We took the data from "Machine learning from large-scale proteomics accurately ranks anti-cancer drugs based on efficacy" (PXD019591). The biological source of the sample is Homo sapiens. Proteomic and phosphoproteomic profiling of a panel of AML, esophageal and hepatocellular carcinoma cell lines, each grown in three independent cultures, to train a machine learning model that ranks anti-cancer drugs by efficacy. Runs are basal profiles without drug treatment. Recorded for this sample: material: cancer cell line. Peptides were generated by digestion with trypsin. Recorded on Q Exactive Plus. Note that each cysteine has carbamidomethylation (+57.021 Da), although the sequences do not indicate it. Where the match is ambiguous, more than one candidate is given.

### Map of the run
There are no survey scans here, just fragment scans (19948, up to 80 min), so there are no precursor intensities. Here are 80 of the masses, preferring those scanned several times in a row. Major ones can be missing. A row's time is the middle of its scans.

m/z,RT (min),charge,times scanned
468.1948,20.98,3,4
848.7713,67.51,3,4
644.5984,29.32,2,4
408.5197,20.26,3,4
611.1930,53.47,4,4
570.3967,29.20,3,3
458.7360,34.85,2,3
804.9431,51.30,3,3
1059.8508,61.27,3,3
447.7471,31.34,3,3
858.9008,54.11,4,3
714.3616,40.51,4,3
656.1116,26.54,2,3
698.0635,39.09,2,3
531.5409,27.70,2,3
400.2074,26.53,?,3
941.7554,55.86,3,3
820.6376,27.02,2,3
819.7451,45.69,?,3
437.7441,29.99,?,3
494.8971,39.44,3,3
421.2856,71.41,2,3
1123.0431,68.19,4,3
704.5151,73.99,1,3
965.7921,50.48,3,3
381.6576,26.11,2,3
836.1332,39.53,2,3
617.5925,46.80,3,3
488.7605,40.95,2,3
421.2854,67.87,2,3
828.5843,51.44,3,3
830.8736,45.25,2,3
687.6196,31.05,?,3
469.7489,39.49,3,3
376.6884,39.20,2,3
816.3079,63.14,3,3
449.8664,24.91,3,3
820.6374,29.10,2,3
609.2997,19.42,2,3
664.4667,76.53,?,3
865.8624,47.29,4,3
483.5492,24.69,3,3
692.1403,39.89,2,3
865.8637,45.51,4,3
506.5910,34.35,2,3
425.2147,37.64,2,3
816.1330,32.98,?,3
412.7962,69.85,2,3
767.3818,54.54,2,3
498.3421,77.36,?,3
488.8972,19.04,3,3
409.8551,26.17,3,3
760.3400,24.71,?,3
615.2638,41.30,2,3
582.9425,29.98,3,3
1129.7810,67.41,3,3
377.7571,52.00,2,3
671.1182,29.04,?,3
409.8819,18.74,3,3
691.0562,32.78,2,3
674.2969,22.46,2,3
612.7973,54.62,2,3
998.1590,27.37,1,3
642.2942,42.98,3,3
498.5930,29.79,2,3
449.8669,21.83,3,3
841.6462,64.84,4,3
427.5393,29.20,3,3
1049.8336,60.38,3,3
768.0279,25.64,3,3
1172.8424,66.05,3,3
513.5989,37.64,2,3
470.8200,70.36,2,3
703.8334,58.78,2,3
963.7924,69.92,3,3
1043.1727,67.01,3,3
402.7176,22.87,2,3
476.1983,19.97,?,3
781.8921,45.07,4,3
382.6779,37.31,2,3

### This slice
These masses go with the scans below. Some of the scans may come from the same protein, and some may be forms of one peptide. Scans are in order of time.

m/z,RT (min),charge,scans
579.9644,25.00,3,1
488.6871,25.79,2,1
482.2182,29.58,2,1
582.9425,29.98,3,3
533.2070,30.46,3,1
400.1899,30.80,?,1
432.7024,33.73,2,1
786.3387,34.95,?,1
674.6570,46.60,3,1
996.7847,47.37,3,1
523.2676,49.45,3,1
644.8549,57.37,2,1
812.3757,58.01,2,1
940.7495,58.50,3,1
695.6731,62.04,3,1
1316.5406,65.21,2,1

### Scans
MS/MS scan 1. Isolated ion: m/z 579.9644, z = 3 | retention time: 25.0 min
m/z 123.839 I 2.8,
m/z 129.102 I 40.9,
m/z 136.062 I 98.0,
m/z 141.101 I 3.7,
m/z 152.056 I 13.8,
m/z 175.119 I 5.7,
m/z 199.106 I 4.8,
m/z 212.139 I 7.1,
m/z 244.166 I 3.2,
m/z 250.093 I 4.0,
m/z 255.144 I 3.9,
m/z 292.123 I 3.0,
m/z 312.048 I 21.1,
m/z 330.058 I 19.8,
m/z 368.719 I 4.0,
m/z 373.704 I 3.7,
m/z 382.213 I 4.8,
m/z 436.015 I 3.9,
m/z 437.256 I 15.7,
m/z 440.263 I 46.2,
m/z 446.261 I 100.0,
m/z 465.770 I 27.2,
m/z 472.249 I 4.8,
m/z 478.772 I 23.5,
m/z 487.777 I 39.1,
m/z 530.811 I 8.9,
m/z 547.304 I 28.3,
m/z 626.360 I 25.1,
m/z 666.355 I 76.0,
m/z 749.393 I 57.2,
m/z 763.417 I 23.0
First choice: RAEVLGHKT[Phospho]PEPAPR (good, 90%)
From: Septin-9 (SEPTIN9, Q9UHD8)
Assignments: 446.261 = b8²⁺, 666.355 = y6, 749.393 = y7-H3PO4, 440.263 = y4, 487.777 = b9-H3PO4²⁺, 547.304 = p-H3PO4³⁺, 626.360 = b6, 763.417 = b7, 437.256 = b8-H2O²⁺, 175.119 = y1, 382.213 = b7²⁺, 255.144 = y2-NH3, 373.704 = b7-NH3²⁺

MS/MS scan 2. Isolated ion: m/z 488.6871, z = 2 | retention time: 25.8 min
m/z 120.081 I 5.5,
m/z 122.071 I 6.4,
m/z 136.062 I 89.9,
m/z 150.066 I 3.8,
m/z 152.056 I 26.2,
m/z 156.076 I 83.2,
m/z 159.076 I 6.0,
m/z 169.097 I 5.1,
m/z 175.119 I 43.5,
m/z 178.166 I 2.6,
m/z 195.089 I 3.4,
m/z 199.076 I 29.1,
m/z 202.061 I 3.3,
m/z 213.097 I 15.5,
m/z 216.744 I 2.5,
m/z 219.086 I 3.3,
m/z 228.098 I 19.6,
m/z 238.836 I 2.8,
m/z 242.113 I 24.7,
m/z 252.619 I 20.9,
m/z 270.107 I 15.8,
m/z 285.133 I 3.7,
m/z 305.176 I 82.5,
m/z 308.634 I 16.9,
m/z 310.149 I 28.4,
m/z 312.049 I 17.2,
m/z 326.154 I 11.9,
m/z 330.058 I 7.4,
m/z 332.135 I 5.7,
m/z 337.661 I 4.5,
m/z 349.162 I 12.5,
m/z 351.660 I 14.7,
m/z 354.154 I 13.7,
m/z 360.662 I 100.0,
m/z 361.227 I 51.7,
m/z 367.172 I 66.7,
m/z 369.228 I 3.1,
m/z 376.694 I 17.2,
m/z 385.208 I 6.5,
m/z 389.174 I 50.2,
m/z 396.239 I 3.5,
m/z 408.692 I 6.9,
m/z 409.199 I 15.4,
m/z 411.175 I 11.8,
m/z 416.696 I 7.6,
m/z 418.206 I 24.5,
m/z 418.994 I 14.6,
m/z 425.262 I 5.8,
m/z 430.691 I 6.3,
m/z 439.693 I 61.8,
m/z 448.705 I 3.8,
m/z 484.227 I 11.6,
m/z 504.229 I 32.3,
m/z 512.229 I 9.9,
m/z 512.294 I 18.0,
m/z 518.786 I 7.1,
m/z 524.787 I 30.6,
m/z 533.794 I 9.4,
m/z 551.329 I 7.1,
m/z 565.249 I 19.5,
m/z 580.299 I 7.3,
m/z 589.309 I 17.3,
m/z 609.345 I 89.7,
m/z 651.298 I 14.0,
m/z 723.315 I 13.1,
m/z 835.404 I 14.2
First choice: TGS[Phospho]FHGPGH (firm, 99%)
From: Rho GTPase-activating protein 7 (DLC1, Q96QB1)
Assignments: 360.662 = y7-H3PO4²⁺, 156.076 = y1, 367.172 = y4, 439.693 = p-H3PO4²⁺, 389.174 = y8-H3PO4²⁺, 504.229 = y5, 310.149 = y3, 252.619 = y5²⁺, 228.098 = b3-H3PO4, 213.097 = y2, 651.298 = y6, 723.315 = b8-H3PO4, 349.162 = y4-H2O, 326.154 = y6²⁺, 512.229 = b5-H3PO4, 159.076 = b2, 120.081 = Imm-F, 195.089 = y2-H2O

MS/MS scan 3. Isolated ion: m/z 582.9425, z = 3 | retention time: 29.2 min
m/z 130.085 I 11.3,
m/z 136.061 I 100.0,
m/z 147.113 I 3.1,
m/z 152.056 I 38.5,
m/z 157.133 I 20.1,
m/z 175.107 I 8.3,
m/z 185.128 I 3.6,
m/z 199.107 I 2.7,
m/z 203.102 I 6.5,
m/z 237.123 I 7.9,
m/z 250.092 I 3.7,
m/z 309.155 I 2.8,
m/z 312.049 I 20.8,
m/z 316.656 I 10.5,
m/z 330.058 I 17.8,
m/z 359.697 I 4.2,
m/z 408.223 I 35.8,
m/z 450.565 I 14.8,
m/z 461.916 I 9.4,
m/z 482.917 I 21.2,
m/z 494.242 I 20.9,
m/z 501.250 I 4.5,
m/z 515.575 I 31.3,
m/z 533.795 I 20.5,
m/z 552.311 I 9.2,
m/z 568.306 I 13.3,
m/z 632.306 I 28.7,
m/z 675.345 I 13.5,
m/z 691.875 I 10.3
First choice: TTPPTQKPPS[Phospho]PPM[Oxidation]SGK (good, 85%); TTPPT[Phospho]QKPPSPPM[Oxidation]SGK (speculative, 5%)
From: Abl interactor 2 (ABI2, Q9NYB9)
Assignments under the best match: 515.575 = y14³⁺, 632.306 = y6, 675.345 = y13-H3PO4²⁺, 568.306 = y6-CH4SO, 130.085 = y1-NH3, 316.656 = y6²⁺, 175.107 = a2, 203.102 = b2, 147.113 = y1

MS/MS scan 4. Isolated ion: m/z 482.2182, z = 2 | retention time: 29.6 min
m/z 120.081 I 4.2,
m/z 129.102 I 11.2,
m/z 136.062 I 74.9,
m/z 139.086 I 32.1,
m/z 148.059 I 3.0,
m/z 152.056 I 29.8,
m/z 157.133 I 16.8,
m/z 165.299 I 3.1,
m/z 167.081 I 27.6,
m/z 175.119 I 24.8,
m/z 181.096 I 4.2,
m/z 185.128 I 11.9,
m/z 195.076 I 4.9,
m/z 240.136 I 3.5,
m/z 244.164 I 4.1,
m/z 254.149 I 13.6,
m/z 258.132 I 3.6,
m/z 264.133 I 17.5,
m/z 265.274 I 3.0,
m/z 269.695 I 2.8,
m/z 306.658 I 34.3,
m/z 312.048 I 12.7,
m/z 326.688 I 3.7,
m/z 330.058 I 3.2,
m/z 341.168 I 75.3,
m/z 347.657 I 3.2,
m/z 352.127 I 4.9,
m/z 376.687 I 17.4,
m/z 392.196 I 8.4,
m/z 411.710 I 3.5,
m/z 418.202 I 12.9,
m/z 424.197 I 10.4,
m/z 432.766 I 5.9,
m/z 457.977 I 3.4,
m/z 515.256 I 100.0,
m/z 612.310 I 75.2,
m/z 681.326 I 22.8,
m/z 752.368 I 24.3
First choice: LAS[Phospho]PPNER (firm, 99%)
From: Rho GTPase-activating protein 29 (ARHGAP29, Q52LW3)
Assignments: 515.256 = y4, 341.168 = y6-H3PO4²⁺, 612.310 = y5, 306.658 = y5²⁺, 175.119 = y1, 752.368 = y7-H3PO4, 681.326 = y6-H3PO4, 376.687 = y7-H3PO4²⁺, 157.133 = a2, 254.149 = b3-H3PO4, 418.202 = y3, 185.128 = b2, 352.127 = b3, 258.132 = y4²⁺

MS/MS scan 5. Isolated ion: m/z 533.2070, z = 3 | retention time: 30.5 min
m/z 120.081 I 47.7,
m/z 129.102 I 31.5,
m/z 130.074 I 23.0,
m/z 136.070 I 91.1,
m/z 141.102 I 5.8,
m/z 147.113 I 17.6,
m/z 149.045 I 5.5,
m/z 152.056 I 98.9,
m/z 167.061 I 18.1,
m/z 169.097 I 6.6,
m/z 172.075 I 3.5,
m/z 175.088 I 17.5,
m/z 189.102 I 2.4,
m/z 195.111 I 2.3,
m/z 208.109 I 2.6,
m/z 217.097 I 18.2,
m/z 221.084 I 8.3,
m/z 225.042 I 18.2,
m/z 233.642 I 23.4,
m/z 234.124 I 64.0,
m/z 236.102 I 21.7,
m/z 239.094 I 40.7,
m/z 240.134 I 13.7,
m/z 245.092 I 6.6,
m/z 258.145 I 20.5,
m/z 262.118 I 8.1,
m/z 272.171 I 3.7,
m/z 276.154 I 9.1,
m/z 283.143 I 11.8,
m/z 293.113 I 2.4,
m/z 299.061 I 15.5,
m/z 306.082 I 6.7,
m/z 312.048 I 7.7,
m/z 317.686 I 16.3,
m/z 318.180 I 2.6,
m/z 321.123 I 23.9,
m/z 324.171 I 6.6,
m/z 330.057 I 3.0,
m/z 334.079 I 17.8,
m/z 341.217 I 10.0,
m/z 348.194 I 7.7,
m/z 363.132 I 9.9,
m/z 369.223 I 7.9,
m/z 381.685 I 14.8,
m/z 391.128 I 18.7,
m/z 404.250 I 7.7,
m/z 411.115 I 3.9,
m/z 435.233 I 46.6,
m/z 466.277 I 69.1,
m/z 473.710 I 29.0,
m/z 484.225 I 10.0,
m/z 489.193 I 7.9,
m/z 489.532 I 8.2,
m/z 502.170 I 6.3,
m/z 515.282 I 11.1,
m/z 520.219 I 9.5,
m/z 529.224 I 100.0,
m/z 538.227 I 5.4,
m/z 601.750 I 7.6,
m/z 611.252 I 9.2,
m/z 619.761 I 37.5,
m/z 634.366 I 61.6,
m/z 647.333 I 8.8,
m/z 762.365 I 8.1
First choice: NFYES[Phospho]DDDQKEK (firm, 99%)
From: AP-3 complex subunit beta-1 (AP3B1, O00203)
Assignments: 234.124 = a2, 120.081 = Imm-F, 619.761 = y10-H3PO4²⁺, 129.102 = y1-H2O, 473.710 = y8-H3PO4²⁺, 258.145 = y2-H2O, 147.113 = y1, 381.685 = y6²⁺, 515.282 = y4-NH3, 276.154 = y2, 647.333 = y5, 762.365 = y6, 262.118 = b2, 404.250 = y3, 324.171 = y5²⁺, 245.092 = b2-NH3, 538.227 = y9-H3PO4²⁺

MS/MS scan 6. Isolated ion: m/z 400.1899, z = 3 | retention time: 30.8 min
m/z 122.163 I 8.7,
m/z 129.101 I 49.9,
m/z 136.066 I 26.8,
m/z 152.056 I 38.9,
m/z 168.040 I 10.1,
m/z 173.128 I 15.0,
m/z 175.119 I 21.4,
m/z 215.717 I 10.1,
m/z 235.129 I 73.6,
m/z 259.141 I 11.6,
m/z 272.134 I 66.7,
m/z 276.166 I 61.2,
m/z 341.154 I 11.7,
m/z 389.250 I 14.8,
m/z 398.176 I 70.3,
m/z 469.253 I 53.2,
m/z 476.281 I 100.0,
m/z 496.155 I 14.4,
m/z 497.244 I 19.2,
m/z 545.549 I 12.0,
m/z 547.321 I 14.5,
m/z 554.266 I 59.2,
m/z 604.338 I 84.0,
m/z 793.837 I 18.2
First choice: RDS[Phospho]GVGASLTR (firm, 99%)
From: Rho GTPase-activating protein 7 (DLC1, Q96QB1) (or a close relative)
Assignments: 476.281 = y4, 604.338 = y6, 398.176 = b4-H3PO4, 272.134 = b2, 276.166 = y2, 554.266 = b6-H3PO4, 175.119 = y1, 497.244 = b5-H3PO4, 389.250 = y3, 547.321 = y5, 496.155 = b4, 341.154 = b3-H3PO4, 259.141 = y2-NH3

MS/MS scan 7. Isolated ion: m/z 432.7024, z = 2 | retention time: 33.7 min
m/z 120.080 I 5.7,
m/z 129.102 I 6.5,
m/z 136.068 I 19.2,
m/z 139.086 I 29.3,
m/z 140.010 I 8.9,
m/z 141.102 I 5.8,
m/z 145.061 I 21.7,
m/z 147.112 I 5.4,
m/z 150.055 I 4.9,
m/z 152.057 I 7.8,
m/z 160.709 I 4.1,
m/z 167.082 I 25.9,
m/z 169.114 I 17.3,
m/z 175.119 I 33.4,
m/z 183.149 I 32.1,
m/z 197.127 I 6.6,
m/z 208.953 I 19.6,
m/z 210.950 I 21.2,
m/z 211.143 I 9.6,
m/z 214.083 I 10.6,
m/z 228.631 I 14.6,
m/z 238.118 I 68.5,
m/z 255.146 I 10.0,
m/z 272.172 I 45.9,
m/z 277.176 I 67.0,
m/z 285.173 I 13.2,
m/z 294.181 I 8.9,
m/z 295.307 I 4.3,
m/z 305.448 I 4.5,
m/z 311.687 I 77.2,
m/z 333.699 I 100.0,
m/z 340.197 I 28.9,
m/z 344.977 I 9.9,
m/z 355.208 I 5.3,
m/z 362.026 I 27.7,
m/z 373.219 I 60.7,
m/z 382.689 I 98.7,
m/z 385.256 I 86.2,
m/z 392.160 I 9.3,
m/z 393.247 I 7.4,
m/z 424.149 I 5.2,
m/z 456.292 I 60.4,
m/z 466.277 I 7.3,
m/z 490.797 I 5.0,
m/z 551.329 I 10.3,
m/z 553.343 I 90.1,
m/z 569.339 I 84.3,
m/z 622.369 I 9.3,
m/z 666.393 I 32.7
First choice: SGS[Phospho]PALPR (firm, 99%)
From: Tyrosine-protein kinase ABL2 (ABL2, P42684)
Assignments: 553.343 = y5, 385.256 = y3, 311.687 = y6-H3PO4²⁺, 277.176 = y5²⁺, 456.292 = y4, 272.172 = y2, 175.119 = y1, 183.149 = int LP-CO, 340.197 = y7-H3PO4²⁺, 145.061 = b2, 214.083 = b3-H3PO4, 255.146 = y2-NH3, 211.143 = int LP, 622.369 = y6-H3PO4

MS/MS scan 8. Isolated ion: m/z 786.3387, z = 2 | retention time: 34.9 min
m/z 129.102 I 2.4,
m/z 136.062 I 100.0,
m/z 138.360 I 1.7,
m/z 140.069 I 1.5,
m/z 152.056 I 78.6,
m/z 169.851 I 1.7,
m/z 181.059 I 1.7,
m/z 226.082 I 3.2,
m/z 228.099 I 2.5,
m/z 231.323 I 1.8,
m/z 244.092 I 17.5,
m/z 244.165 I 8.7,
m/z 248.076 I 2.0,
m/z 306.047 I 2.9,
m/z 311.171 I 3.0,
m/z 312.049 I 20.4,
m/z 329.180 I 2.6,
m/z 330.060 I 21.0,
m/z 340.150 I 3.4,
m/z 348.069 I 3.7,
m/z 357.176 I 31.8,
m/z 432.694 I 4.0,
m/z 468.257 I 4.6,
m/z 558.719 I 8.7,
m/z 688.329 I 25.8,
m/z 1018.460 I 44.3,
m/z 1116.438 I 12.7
First choice: QDLVPGS[Phospho]PDDSHPK (good, 90%)
From: Rho GTPase-activating protein 7 (DLC1, Q96QB1)
Assignments: 1018.460 = y10-H3PO4, 357.176 = b3, 244.092 = b2, 1116.438 = y10, 244.165 = y2, 558.719 = y10²⁺, 468.257 = y4, 432.694 = y8-H3PO4²⁺, 340.150 = b3-NH3, 226.082 = b2-H2O, 329.180 = a3, 129.102 = y1-H2O

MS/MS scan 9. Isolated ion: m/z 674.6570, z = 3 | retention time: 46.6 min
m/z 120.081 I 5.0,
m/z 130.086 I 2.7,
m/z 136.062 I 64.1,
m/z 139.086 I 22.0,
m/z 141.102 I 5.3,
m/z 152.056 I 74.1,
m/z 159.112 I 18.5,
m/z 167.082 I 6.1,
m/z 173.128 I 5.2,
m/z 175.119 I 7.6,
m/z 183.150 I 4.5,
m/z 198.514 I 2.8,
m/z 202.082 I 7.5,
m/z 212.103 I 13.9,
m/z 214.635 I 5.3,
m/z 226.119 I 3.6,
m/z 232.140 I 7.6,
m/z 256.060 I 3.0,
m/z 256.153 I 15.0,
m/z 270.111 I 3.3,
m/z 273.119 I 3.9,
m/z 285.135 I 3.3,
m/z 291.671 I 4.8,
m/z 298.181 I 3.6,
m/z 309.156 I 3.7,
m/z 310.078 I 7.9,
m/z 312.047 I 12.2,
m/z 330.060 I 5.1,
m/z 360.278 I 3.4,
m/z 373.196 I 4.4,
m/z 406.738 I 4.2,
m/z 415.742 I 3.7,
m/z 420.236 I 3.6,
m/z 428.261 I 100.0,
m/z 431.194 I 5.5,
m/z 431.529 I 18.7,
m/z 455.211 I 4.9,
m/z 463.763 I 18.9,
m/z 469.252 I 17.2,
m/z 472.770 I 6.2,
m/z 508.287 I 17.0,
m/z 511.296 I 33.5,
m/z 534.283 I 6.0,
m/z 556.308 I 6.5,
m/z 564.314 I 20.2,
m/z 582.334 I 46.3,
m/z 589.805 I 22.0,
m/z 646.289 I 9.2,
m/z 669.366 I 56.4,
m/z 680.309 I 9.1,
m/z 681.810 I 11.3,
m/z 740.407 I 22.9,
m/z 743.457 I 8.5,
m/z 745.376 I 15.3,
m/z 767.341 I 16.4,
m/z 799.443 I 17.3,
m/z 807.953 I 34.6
First choice: AAS[Phospho]PPRPLLSNASAT[Phospho]PVGR (firm, 99%)
From: Anillin (ANLN, Q9NQW6)
Assignments: 428.261 = y4, 669.366 = y7-H3PO4, 582.334 = y6-H3PO4, 807.953 = y16-H3PO4²⁺, 511.296 = y5-H3PO4, 740.407 = y8-H3PO4, 767.341 = y7, 256.153 = y5-H3PO4²⁺, 212.103 = b3-H3PO4, 680.309 = y6, 310.078 = b3, 175.119 = y1, 232.140 = y2, 202.082 = int SN, 214.635 = y4²⁺, 291.671 = y6-H3PO4²⁺, 273.119 = int SNA, 309.156 = b4-H3PO4

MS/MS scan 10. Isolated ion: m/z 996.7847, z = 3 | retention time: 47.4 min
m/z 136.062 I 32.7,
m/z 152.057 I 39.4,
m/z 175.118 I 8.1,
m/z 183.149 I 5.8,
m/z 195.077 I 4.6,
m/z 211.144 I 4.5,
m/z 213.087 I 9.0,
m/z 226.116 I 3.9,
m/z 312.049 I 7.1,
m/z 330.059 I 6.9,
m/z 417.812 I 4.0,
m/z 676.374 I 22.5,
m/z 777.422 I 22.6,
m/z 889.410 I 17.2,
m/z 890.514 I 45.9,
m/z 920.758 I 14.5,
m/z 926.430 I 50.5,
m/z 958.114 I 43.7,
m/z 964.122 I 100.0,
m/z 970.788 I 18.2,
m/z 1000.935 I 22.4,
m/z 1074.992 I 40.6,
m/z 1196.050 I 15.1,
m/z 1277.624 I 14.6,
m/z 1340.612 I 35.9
First choice: LPDSSNKIEEDRCS[Phospho]NSADITGPSFIR (tentative, 60%); LPDSSNKIEEDRCSNS[Phospho]ADITGPSFIR (speculative, 30%)
From: Rho GTPase-activating protein 29 (ARHGAP29, Q52LW3)
Assignments under the best match: 964.122 = p-H3PO4³⁺, 890.514 = y8, 1074.992 = y19-H3PO4²⁺, 1340.612 = y24-H3PO4²⁺, 777.422 = y7, 676.374 = y6, 1000.935 = b18-H3PO4²⁺, 889.410 = y16-H3PO4²⁺, 1196.050 = y21-H3PO4²⁺, 1277.624 = y12, 213.087 = int PD, 175.118 = y1, 183.149 = a2, 211.144 = b2

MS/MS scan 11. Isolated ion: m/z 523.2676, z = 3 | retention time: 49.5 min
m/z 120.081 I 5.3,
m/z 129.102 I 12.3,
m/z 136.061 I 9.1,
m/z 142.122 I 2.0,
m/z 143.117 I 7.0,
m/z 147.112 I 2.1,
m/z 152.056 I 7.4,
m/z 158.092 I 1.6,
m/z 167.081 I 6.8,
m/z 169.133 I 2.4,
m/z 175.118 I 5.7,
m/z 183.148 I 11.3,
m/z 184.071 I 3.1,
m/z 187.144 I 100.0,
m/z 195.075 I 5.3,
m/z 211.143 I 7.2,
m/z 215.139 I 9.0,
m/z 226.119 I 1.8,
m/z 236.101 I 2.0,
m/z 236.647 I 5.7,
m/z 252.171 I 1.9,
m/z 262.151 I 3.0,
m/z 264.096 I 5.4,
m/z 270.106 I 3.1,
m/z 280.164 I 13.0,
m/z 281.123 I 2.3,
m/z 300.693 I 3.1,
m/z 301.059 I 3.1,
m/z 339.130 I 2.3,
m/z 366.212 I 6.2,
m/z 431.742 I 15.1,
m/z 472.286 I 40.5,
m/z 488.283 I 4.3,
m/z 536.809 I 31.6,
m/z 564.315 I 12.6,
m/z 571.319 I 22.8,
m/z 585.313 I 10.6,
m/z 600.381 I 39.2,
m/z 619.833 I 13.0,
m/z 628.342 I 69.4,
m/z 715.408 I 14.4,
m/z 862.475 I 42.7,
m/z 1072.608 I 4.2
First choice: TLNS[Phospho]PIFDKPLSR (firm, 99%)
From: Cyclin-dependent kinase 16 (CDK16, Q00536)
Assignments: 187.144 = a2, 628.342 = y11-H3PO4²⁺, 862.475 = y7, 472.286 = y4, 600.381 = y5, 536.809 = y9²⁺, 571.319 = y10-H3PO4²⁺, 431.742 = y7²⁺, 715.408 = y6, 183.148 = int PI-CO, 215.139 = b2, 211.143 = int PI, 236.647 = y4²⁺, 175.118 = y1, 120.081 = Imm-F, 488.283 = y8²⁺, 1072.608 = y9, 300.693 = y5²⁺, 262.151 = y2, 158.092 = y1-NH3

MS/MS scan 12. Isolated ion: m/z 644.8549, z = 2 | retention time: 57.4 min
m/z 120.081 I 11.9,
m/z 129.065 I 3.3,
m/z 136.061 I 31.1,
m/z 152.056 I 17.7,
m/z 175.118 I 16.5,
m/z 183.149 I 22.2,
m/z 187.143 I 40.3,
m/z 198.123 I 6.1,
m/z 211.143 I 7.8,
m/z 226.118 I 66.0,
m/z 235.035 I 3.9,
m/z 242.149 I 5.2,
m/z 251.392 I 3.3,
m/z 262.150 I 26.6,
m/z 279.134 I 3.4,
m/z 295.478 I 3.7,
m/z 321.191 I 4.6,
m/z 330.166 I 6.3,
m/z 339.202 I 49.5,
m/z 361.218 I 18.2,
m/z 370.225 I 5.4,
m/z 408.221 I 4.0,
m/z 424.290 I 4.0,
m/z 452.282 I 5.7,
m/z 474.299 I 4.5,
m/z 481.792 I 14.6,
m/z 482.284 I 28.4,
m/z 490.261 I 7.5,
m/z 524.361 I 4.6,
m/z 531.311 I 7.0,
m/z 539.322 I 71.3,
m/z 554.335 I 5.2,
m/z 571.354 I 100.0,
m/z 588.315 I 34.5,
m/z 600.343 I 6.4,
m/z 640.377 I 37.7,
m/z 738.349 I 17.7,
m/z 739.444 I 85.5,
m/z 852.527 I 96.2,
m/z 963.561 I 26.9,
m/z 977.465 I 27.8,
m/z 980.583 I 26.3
First choice: LPQLVS[Phospho]PIVSR (firm, 99%)
From: Multiple PDZ domain protein (MPDZ, O75970)
Assignments: 571.354 = y5, 852.527 = y8-H3PO4, 739.444 = y7-H3PO4, 539.322 = y10-H3PO4²⁺, 226.118 = int PQ, 339.202 = b3, 640.377 = y6-H3PO4, 588.315 = y10²⁺, 262.150 = y2, 980.583 = y9-H3PO4, 183.149 = a2, 361.218 = y3, 738.349 = y6, 175.118 = y1, 211.143 = b2, 198.123 = int PQ-CO, 452.282 = b4, 370.225 = y7-H3PO4²⁺, 242.149 = int QL, 321.191 = b3-H2O, 474.299 = y4, 424.290 = a4

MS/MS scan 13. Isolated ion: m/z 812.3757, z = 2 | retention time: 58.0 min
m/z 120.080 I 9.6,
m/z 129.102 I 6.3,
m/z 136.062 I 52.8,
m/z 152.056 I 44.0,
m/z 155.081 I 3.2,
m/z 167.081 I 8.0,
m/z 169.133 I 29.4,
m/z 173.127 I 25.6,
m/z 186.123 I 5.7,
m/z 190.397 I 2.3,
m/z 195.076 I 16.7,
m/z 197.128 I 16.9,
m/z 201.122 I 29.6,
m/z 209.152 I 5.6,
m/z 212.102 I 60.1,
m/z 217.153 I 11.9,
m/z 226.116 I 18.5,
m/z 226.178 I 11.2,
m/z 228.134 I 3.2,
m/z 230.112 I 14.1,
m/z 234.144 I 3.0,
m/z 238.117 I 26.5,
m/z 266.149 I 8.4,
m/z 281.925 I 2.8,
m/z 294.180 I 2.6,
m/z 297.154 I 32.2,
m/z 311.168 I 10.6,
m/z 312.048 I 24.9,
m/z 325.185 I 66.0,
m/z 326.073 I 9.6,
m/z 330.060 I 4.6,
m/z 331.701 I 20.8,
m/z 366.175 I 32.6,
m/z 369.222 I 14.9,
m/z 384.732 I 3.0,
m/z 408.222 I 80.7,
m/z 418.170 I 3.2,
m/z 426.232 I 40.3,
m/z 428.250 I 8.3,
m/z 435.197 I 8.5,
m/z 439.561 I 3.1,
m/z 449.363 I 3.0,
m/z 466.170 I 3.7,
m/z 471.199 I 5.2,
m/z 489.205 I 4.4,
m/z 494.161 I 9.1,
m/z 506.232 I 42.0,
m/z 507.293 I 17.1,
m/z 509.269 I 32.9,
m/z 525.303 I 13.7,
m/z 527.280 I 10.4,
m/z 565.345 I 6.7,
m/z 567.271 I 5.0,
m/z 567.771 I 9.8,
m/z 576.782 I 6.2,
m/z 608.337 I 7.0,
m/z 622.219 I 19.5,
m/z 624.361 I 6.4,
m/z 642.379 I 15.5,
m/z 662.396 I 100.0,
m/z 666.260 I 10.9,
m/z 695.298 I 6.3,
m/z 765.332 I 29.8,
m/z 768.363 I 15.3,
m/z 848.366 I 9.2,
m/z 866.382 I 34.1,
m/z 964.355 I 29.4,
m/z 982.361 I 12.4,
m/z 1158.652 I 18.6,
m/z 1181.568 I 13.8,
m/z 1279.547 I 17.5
First choice: ASS[Phospho]PAQCVTPVQTVV (fair, 70%); AS[Phospho]SPAQCVTPVQTVV (speculative, 15%)
From: Phosphatidylinositol-3,5-bisphosphate 3-phosphatase MTMR2 (MTMR2, Q13614)
Assignments under the best match: 964.355 = b9-H2O, 622.219 = b6, 642.379 = y6, 982.361 = b9, 217.153 = y2, 326.073 = b3, 494.161 = b5, 428.250 = y4-H2O, 624.361 = y6-H2O, 466.170 = a5

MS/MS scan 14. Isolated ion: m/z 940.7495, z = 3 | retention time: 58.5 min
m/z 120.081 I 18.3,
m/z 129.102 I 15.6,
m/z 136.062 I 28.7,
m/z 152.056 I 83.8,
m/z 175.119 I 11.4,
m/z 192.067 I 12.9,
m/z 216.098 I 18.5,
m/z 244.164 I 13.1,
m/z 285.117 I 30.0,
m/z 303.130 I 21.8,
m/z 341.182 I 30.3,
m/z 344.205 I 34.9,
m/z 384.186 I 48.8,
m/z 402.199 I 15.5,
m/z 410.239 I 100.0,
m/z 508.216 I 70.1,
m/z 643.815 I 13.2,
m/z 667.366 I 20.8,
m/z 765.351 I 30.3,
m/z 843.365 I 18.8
First choice: TNSVISVCSSSNLAGNDDSFGSLPS[Phospho]PK (tentative, 60%)
From: Rho GTPase-activating protein 7 (DLC1, Q96QB1), if the peptide is right
Assignments: 410.239 = y4-H3PO4, 508.216 = y4, 384.186 = b4-H2O, 765.351 = y7, 285.117 = b3-H2O, 303.130 = b3, 667.366 = y7-H3PO4, 216.098 = b2, 120.081 = Imm-F, 129.102 = y1-H2O, 402.199 = b4, 244.164 = y2

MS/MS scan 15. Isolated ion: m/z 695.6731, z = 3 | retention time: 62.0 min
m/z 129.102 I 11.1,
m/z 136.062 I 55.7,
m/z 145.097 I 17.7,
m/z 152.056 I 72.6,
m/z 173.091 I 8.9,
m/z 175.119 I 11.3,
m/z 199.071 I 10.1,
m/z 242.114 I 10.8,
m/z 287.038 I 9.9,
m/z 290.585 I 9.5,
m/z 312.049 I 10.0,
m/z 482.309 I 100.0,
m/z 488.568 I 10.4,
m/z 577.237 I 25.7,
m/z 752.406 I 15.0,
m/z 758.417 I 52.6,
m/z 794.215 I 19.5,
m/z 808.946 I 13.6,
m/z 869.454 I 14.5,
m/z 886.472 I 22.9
First choice: TAS[Phospho]EINFDKLQFEPPLR (good, 85%); T[Phospho]ASEINFDKLQFEPPLR (speculative, 10%)
From: Mitogen-activated protein kinase kinase kinase kinase 5 (MAP4K5, Q9Y4K4)
Assignments under the best match: 482.309 = y4, 758.417 = y6, 886.472 = y7, 145.097 = a2, 752.406 = y12²⁺, 869.454 = y7-NH3, 808.946 = y13²⁺, 175.119 = y1, 242.114 = b3-H3PO4, 173.091 = b2

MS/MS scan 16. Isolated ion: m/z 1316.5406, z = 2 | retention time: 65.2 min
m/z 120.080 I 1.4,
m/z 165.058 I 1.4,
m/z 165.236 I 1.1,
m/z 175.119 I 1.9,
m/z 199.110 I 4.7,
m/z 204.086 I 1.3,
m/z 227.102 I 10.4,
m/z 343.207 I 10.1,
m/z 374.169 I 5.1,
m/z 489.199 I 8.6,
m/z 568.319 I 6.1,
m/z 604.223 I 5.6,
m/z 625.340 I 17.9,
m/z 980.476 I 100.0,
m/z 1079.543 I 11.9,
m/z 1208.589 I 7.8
First choice: LFPEFDDS[Phospho]DYDEVPEEGPGAPAR (fair, 70%); LFPEFDDSDY[Phospho]DEVPEEGPGAPAR (speculative, 20%)
From: Arf-GAP with Rho-GAP domain, ANK repeat and PH domain-containing protein 1 (ARAP1, Q96P48)
Assignments under the best match: 980.476 = y10, 625.340 = y7, 1079.543 = y11, 227.102 = int PE, 343.207 = y3, 489.199 = int PEFD, 1208.589 = y12, 568.319 = y6, 604.223 = int PEFDD, 374.169 = int FPE, 175.119 = y1, 120.080 = Imm-F

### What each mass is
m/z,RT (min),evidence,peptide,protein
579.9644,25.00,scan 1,RAEVLGHKT[Phospho]PEPAPR,SEPTIN9
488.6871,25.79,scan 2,TGS[Phospho]FHGPGH,DLC1
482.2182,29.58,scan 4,LAS[Phospho]PPNER,ARHGAP29
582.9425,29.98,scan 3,TTPPTQKPPS[Phospho]PPM[Oxidation]SGK (site uncertain),ABI2
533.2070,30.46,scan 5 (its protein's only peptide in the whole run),NFYES[Phospho]DDDQKEK,AP3B1 (rests on one peptide)
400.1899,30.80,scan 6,RDS[Phospho]GVGASLTR,DLC1 (or a close relative)
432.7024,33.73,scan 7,SGS[Phospho]PALPR,ABL2
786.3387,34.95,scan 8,QDLVPGS[Phospho]PDDSHPK,DLC1
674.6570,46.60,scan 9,AAS[Phospho]PPRPLLSNASAT[Phospho]PVGR,ANLN
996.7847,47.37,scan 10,LPDSSNKIEEDRCS[Phospho]NSADITGPSFIR (site uncertain),ARHGAP29
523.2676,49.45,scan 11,TLNS[Phospho]PIFDKPLSR,CDK16
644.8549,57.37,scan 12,LPQLVS[Phospho]PIVSR,MPDZ
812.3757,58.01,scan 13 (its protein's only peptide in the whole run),ASS[Phospho]PAQCVTPVQTVV (site uncertain),MTMR2 (rests on one peptide)
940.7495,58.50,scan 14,TNSVISVCSSSNLAGNDDSFGSLPS[Phospho]PK (uncertain),"DLC1, if the peptide is right"
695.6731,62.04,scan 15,TAS[Phospho]EINFDKLQFEPPLR (site uncertain),MAP4K5
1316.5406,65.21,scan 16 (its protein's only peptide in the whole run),LFPEFDDS[Phospho]DYDEVPEEGPGAPAR (site uncertain),ARAP1 (rests on one peptide)

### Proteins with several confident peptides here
- Scans 2, 6 and 8: 3 peptides of Rho GTPase-activating protein 7 (DLC1, Q96QB1). These scans cover residues 560-573, 840-848 and 984-994 of its 1528 residues. 1 of the peptides could also come from a close relative. Scan 14 may belong here too.
- Scans 4 and 10: 2 peptides of Rho GTPase-activating protein 29 (ARHGAP29, Q52LW3). These scans cover residues 506-531 and 1027-1034 of its 1261 residues.